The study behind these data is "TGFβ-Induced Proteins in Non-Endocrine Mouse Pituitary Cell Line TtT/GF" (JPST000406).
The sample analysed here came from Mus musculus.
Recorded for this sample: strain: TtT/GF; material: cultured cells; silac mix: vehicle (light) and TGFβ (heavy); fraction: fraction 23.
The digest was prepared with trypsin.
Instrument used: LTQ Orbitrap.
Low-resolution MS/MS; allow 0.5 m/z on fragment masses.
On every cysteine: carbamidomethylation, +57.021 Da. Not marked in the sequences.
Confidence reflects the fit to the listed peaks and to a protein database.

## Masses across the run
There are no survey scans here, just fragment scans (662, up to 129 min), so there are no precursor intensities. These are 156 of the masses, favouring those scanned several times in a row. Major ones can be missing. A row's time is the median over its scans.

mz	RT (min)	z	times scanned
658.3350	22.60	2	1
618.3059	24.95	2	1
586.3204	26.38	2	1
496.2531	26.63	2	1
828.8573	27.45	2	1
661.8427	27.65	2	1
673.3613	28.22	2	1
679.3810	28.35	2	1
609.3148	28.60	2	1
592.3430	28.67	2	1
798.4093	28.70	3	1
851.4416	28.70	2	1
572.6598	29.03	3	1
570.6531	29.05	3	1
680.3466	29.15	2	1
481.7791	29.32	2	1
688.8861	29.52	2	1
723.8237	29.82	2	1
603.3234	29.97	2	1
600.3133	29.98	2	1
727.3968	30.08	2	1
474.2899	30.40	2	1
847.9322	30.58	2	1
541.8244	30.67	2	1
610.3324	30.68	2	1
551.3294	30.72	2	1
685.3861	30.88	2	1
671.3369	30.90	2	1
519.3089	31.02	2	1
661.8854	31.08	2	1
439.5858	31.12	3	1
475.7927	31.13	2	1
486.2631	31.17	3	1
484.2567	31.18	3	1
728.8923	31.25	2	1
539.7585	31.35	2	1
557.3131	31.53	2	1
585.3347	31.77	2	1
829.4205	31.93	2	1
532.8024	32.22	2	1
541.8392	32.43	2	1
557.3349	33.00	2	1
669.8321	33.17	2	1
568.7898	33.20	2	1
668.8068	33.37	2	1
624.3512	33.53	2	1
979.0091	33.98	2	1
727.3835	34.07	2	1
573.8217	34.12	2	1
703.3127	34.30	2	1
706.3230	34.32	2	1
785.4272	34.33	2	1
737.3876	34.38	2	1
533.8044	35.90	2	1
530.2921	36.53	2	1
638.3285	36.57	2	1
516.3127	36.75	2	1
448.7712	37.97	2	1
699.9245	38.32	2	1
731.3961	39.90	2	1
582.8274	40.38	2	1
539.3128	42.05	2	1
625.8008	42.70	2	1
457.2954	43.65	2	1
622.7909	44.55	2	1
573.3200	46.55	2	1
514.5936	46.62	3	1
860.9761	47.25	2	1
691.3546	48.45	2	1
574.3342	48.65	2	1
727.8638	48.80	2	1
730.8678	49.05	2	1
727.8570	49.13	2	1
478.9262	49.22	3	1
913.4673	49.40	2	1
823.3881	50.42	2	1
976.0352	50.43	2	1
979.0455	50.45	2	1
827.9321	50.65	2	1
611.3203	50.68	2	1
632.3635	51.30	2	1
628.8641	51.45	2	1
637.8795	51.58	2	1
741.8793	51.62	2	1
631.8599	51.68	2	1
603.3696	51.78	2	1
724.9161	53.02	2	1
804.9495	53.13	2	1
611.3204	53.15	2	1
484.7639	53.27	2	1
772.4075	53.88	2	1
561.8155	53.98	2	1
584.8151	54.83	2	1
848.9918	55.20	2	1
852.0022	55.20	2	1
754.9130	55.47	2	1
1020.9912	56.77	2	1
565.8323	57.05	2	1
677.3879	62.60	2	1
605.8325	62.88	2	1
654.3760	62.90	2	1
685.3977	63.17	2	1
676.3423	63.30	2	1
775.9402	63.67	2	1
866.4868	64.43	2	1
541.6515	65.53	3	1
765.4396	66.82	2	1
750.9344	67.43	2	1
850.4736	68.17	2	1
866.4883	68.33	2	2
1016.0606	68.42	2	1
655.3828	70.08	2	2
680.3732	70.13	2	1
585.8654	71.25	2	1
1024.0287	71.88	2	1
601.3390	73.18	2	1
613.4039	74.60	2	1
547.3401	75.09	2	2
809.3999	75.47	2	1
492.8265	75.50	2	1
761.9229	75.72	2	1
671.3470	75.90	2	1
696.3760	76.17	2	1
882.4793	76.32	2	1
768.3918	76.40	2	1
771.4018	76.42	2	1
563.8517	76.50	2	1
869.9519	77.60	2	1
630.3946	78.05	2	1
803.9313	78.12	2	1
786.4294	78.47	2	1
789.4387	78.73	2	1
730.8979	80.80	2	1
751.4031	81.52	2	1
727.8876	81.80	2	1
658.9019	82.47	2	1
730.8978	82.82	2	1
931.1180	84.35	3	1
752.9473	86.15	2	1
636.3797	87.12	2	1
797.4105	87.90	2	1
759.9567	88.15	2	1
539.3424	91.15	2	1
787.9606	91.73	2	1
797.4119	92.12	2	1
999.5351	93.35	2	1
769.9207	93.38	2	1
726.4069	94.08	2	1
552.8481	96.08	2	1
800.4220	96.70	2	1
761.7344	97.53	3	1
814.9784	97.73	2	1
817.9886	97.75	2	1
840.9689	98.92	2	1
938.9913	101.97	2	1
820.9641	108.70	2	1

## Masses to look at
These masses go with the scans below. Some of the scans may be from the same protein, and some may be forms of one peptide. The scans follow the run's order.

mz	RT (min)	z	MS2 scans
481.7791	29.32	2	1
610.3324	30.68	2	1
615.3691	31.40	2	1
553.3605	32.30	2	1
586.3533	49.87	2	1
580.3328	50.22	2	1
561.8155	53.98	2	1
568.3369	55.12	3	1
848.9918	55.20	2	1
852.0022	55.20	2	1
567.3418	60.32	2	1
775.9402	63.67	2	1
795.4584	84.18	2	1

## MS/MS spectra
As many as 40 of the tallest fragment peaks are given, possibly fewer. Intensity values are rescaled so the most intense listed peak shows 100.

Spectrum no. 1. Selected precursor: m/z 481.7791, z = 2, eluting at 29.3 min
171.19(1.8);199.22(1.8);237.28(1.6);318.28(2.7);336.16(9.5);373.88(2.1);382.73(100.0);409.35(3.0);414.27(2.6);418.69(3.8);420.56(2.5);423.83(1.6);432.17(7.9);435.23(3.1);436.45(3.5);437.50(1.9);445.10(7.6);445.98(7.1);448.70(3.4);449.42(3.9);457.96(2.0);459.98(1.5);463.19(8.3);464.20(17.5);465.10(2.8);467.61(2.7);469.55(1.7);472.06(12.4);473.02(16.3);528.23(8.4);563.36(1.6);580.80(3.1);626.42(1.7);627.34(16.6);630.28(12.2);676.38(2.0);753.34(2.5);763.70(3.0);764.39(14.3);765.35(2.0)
Rank 1: VVHVNGFGK(+6.02)
Confidence in the match: very strong
Source protein: Dihydrolipoyl dehydrogenase, mitochondrial (Dld, O08749)
Assigned peaks: 318.28 is b3-H2O | 336.16 is b3 | 382.73 is y7++ | 414.27 is y4 | 432.17 is y8++ | 435.23 is b4 | 473.02 is precursor-H2O++ | 528.23 is y5 | 627.34 is y6 | 753.34 is b7 | 764.39 is y7 | 765.35 is y7 M+1

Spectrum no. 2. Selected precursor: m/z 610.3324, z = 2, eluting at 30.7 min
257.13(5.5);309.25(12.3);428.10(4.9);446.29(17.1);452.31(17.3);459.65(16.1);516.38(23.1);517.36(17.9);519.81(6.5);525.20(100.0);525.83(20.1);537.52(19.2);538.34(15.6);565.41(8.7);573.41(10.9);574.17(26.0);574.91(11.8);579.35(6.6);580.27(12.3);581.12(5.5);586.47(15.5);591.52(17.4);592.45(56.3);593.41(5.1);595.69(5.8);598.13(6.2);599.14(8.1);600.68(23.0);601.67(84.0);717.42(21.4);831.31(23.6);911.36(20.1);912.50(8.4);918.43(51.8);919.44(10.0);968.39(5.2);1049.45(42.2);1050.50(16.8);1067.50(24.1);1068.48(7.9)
Rank 1: AVMSNLSAHGVK(+6.02)
Confidence in the match: very strong
Source protein: Stalled ribosome sensor GCN1 (Gcn1, E9PVA8)
Assigned peaks: 309.25 is y3 | 428.10 is y4-H2O | 446.29 is y4 | 459.65 is y9++ | 516.38 is y10-H2O++ | 525.20 is y10++ | 574.91 is y11++ | 598.13 is b6-H2O | 601.67 is precursor-H2O++ | 717.42 is y7 | 831.31 is y8 | 911.36 is b9 | 912.50 is b9 M+1 | 918.43 is y9 | 919.44 is y9 M+1 | 968.39 is b10 | 1049.45 is y10 | 1067.50 is b11 | 1068.48 is b11 M+1

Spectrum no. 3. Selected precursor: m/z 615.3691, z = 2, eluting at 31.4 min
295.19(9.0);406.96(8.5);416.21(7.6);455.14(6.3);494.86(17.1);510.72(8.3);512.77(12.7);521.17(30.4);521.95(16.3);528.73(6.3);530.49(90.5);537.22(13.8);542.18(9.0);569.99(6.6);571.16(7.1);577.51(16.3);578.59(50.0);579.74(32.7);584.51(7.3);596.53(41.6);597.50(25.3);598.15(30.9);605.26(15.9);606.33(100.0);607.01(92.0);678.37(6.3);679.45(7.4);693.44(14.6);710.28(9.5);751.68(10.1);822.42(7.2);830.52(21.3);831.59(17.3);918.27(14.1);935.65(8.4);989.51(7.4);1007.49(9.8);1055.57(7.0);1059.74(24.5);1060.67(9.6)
Rank 1: AVAGTHTLALAAK(+6.02)
Confidence in the match: very strong
Source protein: Translation initiation factor eIF2B subunit beta (Eif2b2, Q99LD9)
Assigned peaks: 295.19 is y3 | 406.96 is y8-H2O++ | 416.21 is y8++ | 494.86 is y10++ or b11-H2O++ | 530.49 is y11++ | 537.22 is b6 | 606.33 is precursor-H2O++ | 693.44 is y7 | 822.42 is b9 | 830.52 is y8 | 935.65 is b10 | 989.51 is b11-NH3 | 1059.74 is y11 | 1060.67 is y11 M+1

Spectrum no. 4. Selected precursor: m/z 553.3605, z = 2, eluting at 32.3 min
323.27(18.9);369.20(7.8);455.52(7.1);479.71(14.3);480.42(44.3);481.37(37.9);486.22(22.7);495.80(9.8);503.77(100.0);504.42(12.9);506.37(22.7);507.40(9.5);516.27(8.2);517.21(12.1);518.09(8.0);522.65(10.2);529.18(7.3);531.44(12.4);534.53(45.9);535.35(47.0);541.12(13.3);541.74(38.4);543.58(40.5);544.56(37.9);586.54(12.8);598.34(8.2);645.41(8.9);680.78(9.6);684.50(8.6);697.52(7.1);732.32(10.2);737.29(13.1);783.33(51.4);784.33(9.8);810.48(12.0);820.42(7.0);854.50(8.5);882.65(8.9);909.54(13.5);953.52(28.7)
Rank 1: VPVIR(+6.02)PDVAK(+6.02)
Confidence in the match: very strong
Source protein: Propionyl-CoA carboxylase alpha chain, mitochondrial (Pcca, Q91ZA3)
Assigned peaks: 323.27 is y3 | 455.52 is y8++ | 503.77 is y9++ | 535.35 is y5 | 697.52 is y6 | 783.33 is b7 | 784.33 is b7 M+1 | 810.48 is y7 | 854.50 is a8 | 882.65 is b8 | 909.54 is y8 | 953.52 is b9

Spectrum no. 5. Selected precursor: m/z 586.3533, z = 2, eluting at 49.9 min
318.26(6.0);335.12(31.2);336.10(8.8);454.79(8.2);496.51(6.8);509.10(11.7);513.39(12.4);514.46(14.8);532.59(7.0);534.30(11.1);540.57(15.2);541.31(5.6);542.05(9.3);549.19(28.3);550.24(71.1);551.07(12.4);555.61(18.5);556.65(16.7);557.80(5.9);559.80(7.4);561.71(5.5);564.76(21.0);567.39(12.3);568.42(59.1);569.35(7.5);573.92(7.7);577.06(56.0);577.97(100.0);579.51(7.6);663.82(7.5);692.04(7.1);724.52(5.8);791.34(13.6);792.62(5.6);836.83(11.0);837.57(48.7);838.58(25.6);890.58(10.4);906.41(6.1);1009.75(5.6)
Rank 1: R(+6.02)GDLPFVVTR(+6.02)
Confidence in the match: very strong
Source protein: Myosin-9 (Myh9, Q8VDD5)
Assigned peaks: 318.26 is b3-NH3 | 335.12 is b3 | 577.06 is precursor-H2O++ | 724.52 is y6 | 791.34 is b7 | 837.57 is y7 | 838.58 is y7 M+1 | 890.58 is b8 | 1009.75 is y9

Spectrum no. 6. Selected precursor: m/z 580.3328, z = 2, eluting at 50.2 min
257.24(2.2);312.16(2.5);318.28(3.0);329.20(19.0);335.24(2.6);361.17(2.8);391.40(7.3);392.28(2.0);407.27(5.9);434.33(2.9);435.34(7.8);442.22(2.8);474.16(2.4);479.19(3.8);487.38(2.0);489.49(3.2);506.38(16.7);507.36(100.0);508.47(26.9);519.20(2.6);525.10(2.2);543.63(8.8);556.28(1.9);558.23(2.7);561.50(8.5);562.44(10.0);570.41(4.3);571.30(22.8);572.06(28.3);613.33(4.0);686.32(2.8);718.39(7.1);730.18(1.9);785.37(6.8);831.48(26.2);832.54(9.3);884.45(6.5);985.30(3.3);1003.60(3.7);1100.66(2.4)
Rank 1: RGDLPFVVTR
Confidence in the match: very strong
Source protein: Myosin-9 (Myh9, Q8VDD5)
Assigned peaks: 312.16 is b3-NH3 | 329.20 is b3 | 407.27 is y7-H2O++ | 442.22 is b4 | 571.30 is precursor-H2O++ | 572.06 is precursor-NH3++ | 686.32 is b6 | 718.39 is y6 | 785.37 is b7 | 831.48 is y7 | 832.54 is y7 M+1 | 884.45 is b8 | 1003.60 is y9

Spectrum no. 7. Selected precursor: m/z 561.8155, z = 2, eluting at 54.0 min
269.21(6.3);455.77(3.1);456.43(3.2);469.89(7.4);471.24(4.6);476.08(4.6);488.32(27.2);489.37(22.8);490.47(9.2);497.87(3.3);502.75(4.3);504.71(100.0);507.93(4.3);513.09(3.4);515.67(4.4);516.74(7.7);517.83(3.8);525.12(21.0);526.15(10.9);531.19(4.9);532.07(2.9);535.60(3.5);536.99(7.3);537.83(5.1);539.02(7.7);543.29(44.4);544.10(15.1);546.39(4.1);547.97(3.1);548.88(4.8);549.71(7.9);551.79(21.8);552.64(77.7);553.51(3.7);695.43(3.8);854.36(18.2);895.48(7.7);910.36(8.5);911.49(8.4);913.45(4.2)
Rank 1: GGPGPTLSFVGK(+6.02)
Confidence in the match: very strong
Source protein: Telomerase RNA component interacting RNase (Trir, Q9D735)
Assigned peaks: 269.21 is b4 | 504.71 is y10++ | 543.29 is y5 | 544.10 is y5 M+1 | 552.64 is precursor-H2O++ | 854.36 is y8 | 895.48 is b10-H2O | 913.45 is b10

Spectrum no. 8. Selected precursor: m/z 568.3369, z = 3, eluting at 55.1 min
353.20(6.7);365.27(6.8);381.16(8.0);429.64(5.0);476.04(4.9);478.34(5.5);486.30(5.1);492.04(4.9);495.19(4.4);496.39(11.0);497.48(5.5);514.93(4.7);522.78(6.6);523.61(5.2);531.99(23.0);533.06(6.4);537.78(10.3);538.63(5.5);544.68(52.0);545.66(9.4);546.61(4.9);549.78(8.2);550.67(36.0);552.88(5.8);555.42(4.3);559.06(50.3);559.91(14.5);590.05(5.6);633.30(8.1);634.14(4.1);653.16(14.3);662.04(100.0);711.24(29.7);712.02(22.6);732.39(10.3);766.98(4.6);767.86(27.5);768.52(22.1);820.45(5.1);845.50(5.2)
Rank 1: APLVGSPVHLGPSQPLK(+6.02)
Confidence in the match: very strong
Source protein: Nestin (Nes, Q6P5H2)
Assigned peaks: 381.16 is b4 | 486.30 is b10++ | 492.04 is y9++ | 514.93 is b11++ | 544.68 is y16+++ | 590.05 is y11++ | 633.30 is y12++ | 662.04 is y13++ | 711.24 is y14++ or b15-NH3++ | 732.39 is y7 | 767.86 is y15++ | 845.50 is y8

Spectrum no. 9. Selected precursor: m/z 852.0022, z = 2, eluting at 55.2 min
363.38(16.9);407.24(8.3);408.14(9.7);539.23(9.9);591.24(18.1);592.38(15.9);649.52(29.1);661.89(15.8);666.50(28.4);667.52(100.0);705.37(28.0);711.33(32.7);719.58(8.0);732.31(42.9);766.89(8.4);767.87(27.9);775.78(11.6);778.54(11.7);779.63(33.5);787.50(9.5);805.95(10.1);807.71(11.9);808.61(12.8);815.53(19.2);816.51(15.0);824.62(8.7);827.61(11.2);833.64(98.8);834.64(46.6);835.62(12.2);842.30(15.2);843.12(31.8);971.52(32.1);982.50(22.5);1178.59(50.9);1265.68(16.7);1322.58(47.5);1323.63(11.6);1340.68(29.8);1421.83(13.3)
Rank 1: APLVGSPVHLGPSQPLK(+6.02)
Confidence in the match: very strong
Source protein: Nestin (Nes, Q6P5H2)
Assigned peaks: 363.38 is y3 or b4-H2O | 661.89 is y13++ or b14-H2O++ | 711.33 is y14++ | 719.58 is b15++ | 732.31 is y7 | 767.87 is y15++ | 843.12 is precursor-H2O++ | 971.52 is b10 | 982.50 is y9 | 1178.59 is y11 | 1265.68 is y12 | 1322.58 is y13 | 1340.68 is b14 | 1421.83 is y14

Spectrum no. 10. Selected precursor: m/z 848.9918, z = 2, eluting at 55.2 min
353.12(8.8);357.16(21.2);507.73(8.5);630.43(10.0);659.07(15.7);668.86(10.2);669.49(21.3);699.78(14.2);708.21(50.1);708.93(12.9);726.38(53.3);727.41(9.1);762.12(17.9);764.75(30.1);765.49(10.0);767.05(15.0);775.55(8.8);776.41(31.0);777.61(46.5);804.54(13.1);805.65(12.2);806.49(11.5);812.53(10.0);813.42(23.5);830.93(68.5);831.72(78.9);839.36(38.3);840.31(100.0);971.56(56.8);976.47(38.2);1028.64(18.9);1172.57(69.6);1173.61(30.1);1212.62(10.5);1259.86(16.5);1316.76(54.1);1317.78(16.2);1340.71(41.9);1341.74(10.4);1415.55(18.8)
Relative to scan 8, this peptide measures about 6.02 Da lighter. Shifted by that mass, divided by the ion's charge: scan 8's y7 to 726.38, y8 to 839.36, y12++ to 630.43, y13++ to 659.07, y15++ to 764.75.
Rank 1: APLVGSPVHLGPSQPLK
Confidence in the match: very strong
Source protein: Nestin (Nes, Q6P5H2)
Assigned peaks: 353.12 is a4 | 357.16 is y3 | 630.43 is y12++ | 659.07 is y13++ | 669.49 is y6 | 726.38 is y7 | 727.41 is y7 M+1 | 764.75 is y15++ | 804.54 is y16-H2O++ | 813.42 is y16++ | 839.36 is y8 | 840.31 is precursor-H2O++ | 971.56 is b10 | 976.47 is y9 | 1028.64 is b11 | 1172.57 is y11 | 1173.61 is y11 M+1 | 1212.62 is b13 | 1259.86 is y12 | 1316.76 is y13 | 1317.78 is y13 M+1 | 1340.71 is b14 | 1341.74 is b14 M+1 | 1415.55 is y14

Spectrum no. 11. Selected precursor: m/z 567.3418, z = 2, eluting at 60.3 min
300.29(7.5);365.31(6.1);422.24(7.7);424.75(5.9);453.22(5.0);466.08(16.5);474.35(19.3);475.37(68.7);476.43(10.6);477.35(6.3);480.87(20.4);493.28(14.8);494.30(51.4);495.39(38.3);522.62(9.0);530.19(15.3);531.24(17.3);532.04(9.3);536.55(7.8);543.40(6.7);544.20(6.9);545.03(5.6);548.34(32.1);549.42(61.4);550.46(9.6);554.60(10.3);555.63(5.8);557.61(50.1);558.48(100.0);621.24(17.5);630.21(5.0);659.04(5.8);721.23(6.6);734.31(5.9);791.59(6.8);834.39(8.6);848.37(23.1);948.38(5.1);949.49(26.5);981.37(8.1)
Rank 1: ALTGGIAHLFK(+6.02)
Confidence in the match: very strong
Source protein: Dihydrolipoyl dehydrogenase, mitochondrial (Dld, O08749)
Assigned peaks: 300.29 is y2 | 424.75 is y8++ | 475.37 is y9++ | 558.48 is precursor-H2O++ | 621.24 is y5 | 721.23 is b8 | 734.31 is y6 | 834.39 is b9 | 848.37 is y8 | 949.49 is y9 | 981.37 is b10

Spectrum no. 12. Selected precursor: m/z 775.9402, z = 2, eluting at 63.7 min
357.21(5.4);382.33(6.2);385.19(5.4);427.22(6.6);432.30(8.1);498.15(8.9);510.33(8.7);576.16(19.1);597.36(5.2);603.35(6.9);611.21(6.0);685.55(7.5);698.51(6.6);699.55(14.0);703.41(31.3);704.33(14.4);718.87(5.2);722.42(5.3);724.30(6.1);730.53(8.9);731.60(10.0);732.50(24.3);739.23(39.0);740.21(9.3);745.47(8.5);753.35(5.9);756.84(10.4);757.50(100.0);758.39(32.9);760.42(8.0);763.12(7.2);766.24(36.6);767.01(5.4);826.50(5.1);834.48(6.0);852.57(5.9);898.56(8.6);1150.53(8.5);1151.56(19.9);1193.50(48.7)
Rank 1: GATGLPGVAGAPGLPGPR(+6.02)
Confidence in the match: very weak
Source protein: Collagen alpha-2(I) chain (Col1a2, Q01149), if the peptide is right
Assigned peaks: 382.33 is b5-H2O | 432.30 is y4 | 699.55 is y7 | 724.30 is b9 | 834.48 is b11-H2O | 852.57 is b11 | 898.56 is y10 | 1151.56 is y13

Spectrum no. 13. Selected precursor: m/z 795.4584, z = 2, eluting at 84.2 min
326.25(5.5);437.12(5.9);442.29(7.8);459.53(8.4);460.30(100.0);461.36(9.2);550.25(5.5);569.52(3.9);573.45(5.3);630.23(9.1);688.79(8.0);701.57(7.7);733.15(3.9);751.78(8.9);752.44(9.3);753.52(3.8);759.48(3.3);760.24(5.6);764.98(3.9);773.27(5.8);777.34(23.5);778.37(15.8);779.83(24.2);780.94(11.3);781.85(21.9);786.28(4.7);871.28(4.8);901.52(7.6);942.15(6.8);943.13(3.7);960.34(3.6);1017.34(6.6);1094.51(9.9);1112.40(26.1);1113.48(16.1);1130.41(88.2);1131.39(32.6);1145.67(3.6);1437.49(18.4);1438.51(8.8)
Rank 1: ASTNAMLISAGLPPLK(+6.02)
Confidence in the match: very strong
Source protein: ATP-dependent RNA helicase DHX15 (Dhx15, O35286)
Assigned peaks: 460.30 is y4 | 461.36 is y4 M+1 | 630.23 is y6 | 701.57 is y7 | 786.28 is precursor-H2O++ | 871.28 is b9-H2O | 901.52 is y9 | 942.15 is b10-H2O | 943.13 is b10-H2O M+1 | 960.34 is b10 | 1017.34 is b11 | 1112.40 is b12-H2O | 1130.41 is b12 | 1131.39 is b12 M+1 | 1145.67 is y11 | 1437.49 is b15 | 1438.51 is b15 M+1

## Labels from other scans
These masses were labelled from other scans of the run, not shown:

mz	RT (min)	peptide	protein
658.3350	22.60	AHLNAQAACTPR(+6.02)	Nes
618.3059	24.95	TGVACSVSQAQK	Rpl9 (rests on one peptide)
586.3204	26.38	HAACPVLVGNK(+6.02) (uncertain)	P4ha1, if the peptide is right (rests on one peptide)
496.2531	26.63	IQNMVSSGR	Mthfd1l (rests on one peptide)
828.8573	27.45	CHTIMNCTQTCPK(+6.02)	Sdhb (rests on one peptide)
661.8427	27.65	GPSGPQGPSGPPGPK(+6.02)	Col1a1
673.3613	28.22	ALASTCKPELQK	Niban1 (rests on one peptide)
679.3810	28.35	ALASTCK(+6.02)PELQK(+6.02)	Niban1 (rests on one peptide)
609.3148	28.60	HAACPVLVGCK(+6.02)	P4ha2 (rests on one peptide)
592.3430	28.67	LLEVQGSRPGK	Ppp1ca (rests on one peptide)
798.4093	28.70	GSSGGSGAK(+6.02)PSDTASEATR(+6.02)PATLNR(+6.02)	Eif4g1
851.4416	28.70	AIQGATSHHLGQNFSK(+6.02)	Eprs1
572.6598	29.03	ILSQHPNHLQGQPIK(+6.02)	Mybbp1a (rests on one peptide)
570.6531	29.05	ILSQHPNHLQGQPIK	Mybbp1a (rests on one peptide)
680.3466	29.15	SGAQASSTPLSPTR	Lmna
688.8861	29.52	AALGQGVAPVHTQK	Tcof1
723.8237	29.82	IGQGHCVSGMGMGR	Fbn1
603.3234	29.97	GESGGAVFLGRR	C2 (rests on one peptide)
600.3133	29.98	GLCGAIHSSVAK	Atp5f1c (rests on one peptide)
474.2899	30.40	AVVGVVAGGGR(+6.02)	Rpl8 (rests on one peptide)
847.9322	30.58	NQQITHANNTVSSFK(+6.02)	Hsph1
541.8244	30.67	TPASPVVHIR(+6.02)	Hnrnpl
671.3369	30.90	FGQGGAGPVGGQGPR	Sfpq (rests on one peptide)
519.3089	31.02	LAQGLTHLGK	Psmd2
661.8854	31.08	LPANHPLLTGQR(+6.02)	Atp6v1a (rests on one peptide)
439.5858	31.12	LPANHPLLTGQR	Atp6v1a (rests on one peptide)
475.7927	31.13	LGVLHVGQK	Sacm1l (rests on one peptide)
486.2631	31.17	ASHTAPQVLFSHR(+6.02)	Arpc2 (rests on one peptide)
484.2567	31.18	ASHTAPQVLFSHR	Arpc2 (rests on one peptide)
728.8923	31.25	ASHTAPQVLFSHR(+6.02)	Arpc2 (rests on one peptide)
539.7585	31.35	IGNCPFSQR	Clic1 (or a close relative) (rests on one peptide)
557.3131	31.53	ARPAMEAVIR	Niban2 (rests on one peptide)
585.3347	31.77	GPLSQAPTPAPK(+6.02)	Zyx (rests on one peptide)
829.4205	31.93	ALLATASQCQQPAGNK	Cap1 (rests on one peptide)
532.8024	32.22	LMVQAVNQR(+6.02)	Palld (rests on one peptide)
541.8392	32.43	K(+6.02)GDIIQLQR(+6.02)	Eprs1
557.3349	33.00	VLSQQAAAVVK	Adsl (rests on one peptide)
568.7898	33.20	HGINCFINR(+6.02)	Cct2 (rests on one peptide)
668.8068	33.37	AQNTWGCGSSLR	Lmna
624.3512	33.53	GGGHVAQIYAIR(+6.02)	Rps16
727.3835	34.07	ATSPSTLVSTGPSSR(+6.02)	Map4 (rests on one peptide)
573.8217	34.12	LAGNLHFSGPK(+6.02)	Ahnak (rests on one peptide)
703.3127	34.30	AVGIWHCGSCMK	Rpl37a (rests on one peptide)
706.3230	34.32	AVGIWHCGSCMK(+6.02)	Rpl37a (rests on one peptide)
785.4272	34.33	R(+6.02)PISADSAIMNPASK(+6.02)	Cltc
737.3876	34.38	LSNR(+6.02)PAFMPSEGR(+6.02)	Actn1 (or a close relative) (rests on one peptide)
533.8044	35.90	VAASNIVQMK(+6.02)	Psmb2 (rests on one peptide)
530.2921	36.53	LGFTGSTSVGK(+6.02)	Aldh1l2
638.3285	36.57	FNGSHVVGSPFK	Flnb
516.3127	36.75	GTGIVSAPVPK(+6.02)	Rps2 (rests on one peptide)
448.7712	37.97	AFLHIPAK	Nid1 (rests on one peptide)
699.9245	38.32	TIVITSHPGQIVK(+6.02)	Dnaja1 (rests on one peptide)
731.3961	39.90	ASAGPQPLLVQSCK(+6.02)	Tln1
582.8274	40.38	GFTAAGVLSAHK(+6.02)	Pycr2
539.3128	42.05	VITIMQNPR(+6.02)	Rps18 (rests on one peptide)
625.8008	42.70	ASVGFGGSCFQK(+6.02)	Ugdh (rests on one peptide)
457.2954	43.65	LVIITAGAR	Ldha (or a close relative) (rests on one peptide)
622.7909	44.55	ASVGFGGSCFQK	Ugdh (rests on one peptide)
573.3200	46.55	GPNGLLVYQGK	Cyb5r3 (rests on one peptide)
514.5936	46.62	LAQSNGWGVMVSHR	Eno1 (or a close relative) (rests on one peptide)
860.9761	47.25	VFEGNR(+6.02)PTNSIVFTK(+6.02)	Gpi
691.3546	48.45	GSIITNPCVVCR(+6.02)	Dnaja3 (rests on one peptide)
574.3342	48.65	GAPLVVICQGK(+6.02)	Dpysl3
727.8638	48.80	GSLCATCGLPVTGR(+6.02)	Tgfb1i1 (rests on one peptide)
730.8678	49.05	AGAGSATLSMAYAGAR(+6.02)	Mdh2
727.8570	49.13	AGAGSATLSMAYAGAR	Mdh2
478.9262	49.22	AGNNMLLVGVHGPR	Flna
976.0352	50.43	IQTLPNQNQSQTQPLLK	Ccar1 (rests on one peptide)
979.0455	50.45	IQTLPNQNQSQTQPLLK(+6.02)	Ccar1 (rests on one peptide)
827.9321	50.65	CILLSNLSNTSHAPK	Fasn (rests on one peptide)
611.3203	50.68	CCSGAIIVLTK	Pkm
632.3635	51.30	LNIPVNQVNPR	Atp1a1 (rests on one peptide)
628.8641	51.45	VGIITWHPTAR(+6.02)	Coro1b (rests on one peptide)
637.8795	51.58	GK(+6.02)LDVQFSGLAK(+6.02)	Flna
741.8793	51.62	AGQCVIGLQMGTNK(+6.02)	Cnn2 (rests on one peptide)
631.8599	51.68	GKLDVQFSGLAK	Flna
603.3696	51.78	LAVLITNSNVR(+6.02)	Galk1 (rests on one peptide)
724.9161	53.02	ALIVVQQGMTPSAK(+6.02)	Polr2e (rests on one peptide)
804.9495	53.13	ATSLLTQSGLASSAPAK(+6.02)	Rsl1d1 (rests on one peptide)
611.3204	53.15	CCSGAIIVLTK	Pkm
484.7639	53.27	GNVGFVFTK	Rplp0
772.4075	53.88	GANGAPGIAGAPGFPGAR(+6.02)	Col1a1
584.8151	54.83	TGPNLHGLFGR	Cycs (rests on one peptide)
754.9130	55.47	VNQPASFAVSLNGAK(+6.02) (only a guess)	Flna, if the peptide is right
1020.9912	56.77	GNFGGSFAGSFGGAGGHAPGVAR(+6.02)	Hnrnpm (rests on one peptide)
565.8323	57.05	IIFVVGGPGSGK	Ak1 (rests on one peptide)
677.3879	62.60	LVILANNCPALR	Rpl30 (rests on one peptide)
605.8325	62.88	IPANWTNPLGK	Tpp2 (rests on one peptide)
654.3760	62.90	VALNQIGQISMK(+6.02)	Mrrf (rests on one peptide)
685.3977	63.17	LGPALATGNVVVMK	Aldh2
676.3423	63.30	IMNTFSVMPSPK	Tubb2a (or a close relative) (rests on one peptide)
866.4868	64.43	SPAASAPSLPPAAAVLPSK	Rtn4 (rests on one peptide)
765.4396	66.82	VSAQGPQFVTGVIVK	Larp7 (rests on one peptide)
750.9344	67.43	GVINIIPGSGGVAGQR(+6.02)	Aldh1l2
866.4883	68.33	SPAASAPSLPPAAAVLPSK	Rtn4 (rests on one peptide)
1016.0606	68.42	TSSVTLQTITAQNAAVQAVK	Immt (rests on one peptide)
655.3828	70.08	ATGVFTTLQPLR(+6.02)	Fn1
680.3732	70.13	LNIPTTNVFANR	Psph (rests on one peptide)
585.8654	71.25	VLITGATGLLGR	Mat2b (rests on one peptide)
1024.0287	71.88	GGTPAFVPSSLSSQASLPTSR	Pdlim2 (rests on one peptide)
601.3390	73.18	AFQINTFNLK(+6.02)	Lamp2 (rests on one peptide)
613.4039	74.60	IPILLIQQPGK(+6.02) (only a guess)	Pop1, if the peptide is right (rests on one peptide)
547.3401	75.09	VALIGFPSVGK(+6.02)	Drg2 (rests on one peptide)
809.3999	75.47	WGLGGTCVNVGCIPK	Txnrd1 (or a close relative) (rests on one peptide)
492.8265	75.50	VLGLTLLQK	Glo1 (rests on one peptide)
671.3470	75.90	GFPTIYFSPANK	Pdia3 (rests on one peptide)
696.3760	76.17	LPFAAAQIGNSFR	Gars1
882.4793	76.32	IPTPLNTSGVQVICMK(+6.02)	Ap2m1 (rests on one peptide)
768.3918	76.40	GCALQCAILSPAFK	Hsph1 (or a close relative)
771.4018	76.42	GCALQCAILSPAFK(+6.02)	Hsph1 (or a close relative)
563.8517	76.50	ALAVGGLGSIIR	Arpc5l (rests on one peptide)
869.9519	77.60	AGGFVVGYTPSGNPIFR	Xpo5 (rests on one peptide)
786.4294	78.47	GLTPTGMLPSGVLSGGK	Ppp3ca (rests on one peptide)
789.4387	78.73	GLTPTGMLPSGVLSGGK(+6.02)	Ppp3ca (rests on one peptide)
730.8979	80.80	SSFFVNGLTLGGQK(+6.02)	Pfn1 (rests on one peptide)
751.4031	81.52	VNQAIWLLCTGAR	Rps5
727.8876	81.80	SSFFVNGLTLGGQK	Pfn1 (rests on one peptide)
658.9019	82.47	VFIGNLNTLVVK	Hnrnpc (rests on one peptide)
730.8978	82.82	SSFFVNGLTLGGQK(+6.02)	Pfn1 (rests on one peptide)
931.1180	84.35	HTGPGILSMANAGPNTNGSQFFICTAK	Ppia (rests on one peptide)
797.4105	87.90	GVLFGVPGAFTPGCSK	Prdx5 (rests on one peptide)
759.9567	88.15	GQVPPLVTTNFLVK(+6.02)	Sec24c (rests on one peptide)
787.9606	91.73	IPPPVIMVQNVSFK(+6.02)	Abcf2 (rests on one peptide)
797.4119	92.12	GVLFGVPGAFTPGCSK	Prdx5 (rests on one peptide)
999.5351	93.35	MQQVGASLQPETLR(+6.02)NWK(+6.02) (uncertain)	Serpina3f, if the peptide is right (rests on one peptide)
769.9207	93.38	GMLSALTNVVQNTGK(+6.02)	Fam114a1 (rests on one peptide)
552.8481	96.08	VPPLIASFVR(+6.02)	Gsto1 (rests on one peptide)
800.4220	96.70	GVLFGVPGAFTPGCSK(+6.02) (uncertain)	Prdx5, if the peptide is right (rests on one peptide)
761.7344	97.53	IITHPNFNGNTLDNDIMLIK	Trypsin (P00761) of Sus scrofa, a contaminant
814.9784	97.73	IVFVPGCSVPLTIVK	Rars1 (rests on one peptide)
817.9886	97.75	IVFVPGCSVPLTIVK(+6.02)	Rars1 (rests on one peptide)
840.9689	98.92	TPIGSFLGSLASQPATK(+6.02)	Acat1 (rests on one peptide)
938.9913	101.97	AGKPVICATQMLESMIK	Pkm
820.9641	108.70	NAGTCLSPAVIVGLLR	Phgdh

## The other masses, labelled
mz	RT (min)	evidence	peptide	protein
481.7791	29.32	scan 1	VVHVNGFGK(+6.02)	Dld
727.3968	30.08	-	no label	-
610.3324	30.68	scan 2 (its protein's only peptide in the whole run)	AVMSNLSAHGVK(+6.02)	Gcn1 (rests on one peptide)
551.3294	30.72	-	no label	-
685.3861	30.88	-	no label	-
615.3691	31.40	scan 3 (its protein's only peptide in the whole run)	AVAGTHTLALAAK(+6.02)	Eif2b2 (rests on one peptide)
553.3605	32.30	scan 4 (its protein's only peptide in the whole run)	VPVIR(+6.02)PDVAK(+6.02)	Pcca (rests on one peptide)
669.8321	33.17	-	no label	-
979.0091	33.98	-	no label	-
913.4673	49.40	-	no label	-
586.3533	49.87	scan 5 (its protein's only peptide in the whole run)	R(+6.02)GDLPFVVTR(+6.02)	Myh9 (rests on one peptide)
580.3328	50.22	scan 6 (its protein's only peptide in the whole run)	RGDLPFVVTR	Myh9 (rests on one peptide)
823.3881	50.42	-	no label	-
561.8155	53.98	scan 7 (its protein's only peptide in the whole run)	GGPGPTLSFVGK(+6.02)	Trir (rests on one peptide)
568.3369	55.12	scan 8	APLVGSPVHLGPSQPLK(+6.02)	Nes
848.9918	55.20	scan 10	APLVGSPVHLGPSQPLK	Nes
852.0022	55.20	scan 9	APLVGSPVHLGPSQPLK(+6.02)	Nes
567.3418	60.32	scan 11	ALTGGIAHLFK(+6.02)	Dld
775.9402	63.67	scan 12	GATGLPGVAGAPGLPGPR(+6.02) (only a guess)	Col1a2, if the peptide is right
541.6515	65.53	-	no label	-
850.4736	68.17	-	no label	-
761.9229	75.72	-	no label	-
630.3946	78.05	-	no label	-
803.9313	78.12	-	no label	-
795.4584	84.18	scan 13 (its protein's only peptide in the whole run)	ASTNAMLISAGLPPLK(+6.02)	Dhx15 (rests on one peptide)
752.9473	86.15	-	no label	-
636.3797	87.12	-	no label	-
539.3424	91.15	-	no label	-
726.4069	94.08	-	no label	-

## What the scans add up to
- Scans 1 and 11: 2 peptides of Dihydrolipoyl dehydrogenase, mitochondrial (Dld, O08749). These scans cover residues 133-143 and 147-155 of its 509 residues.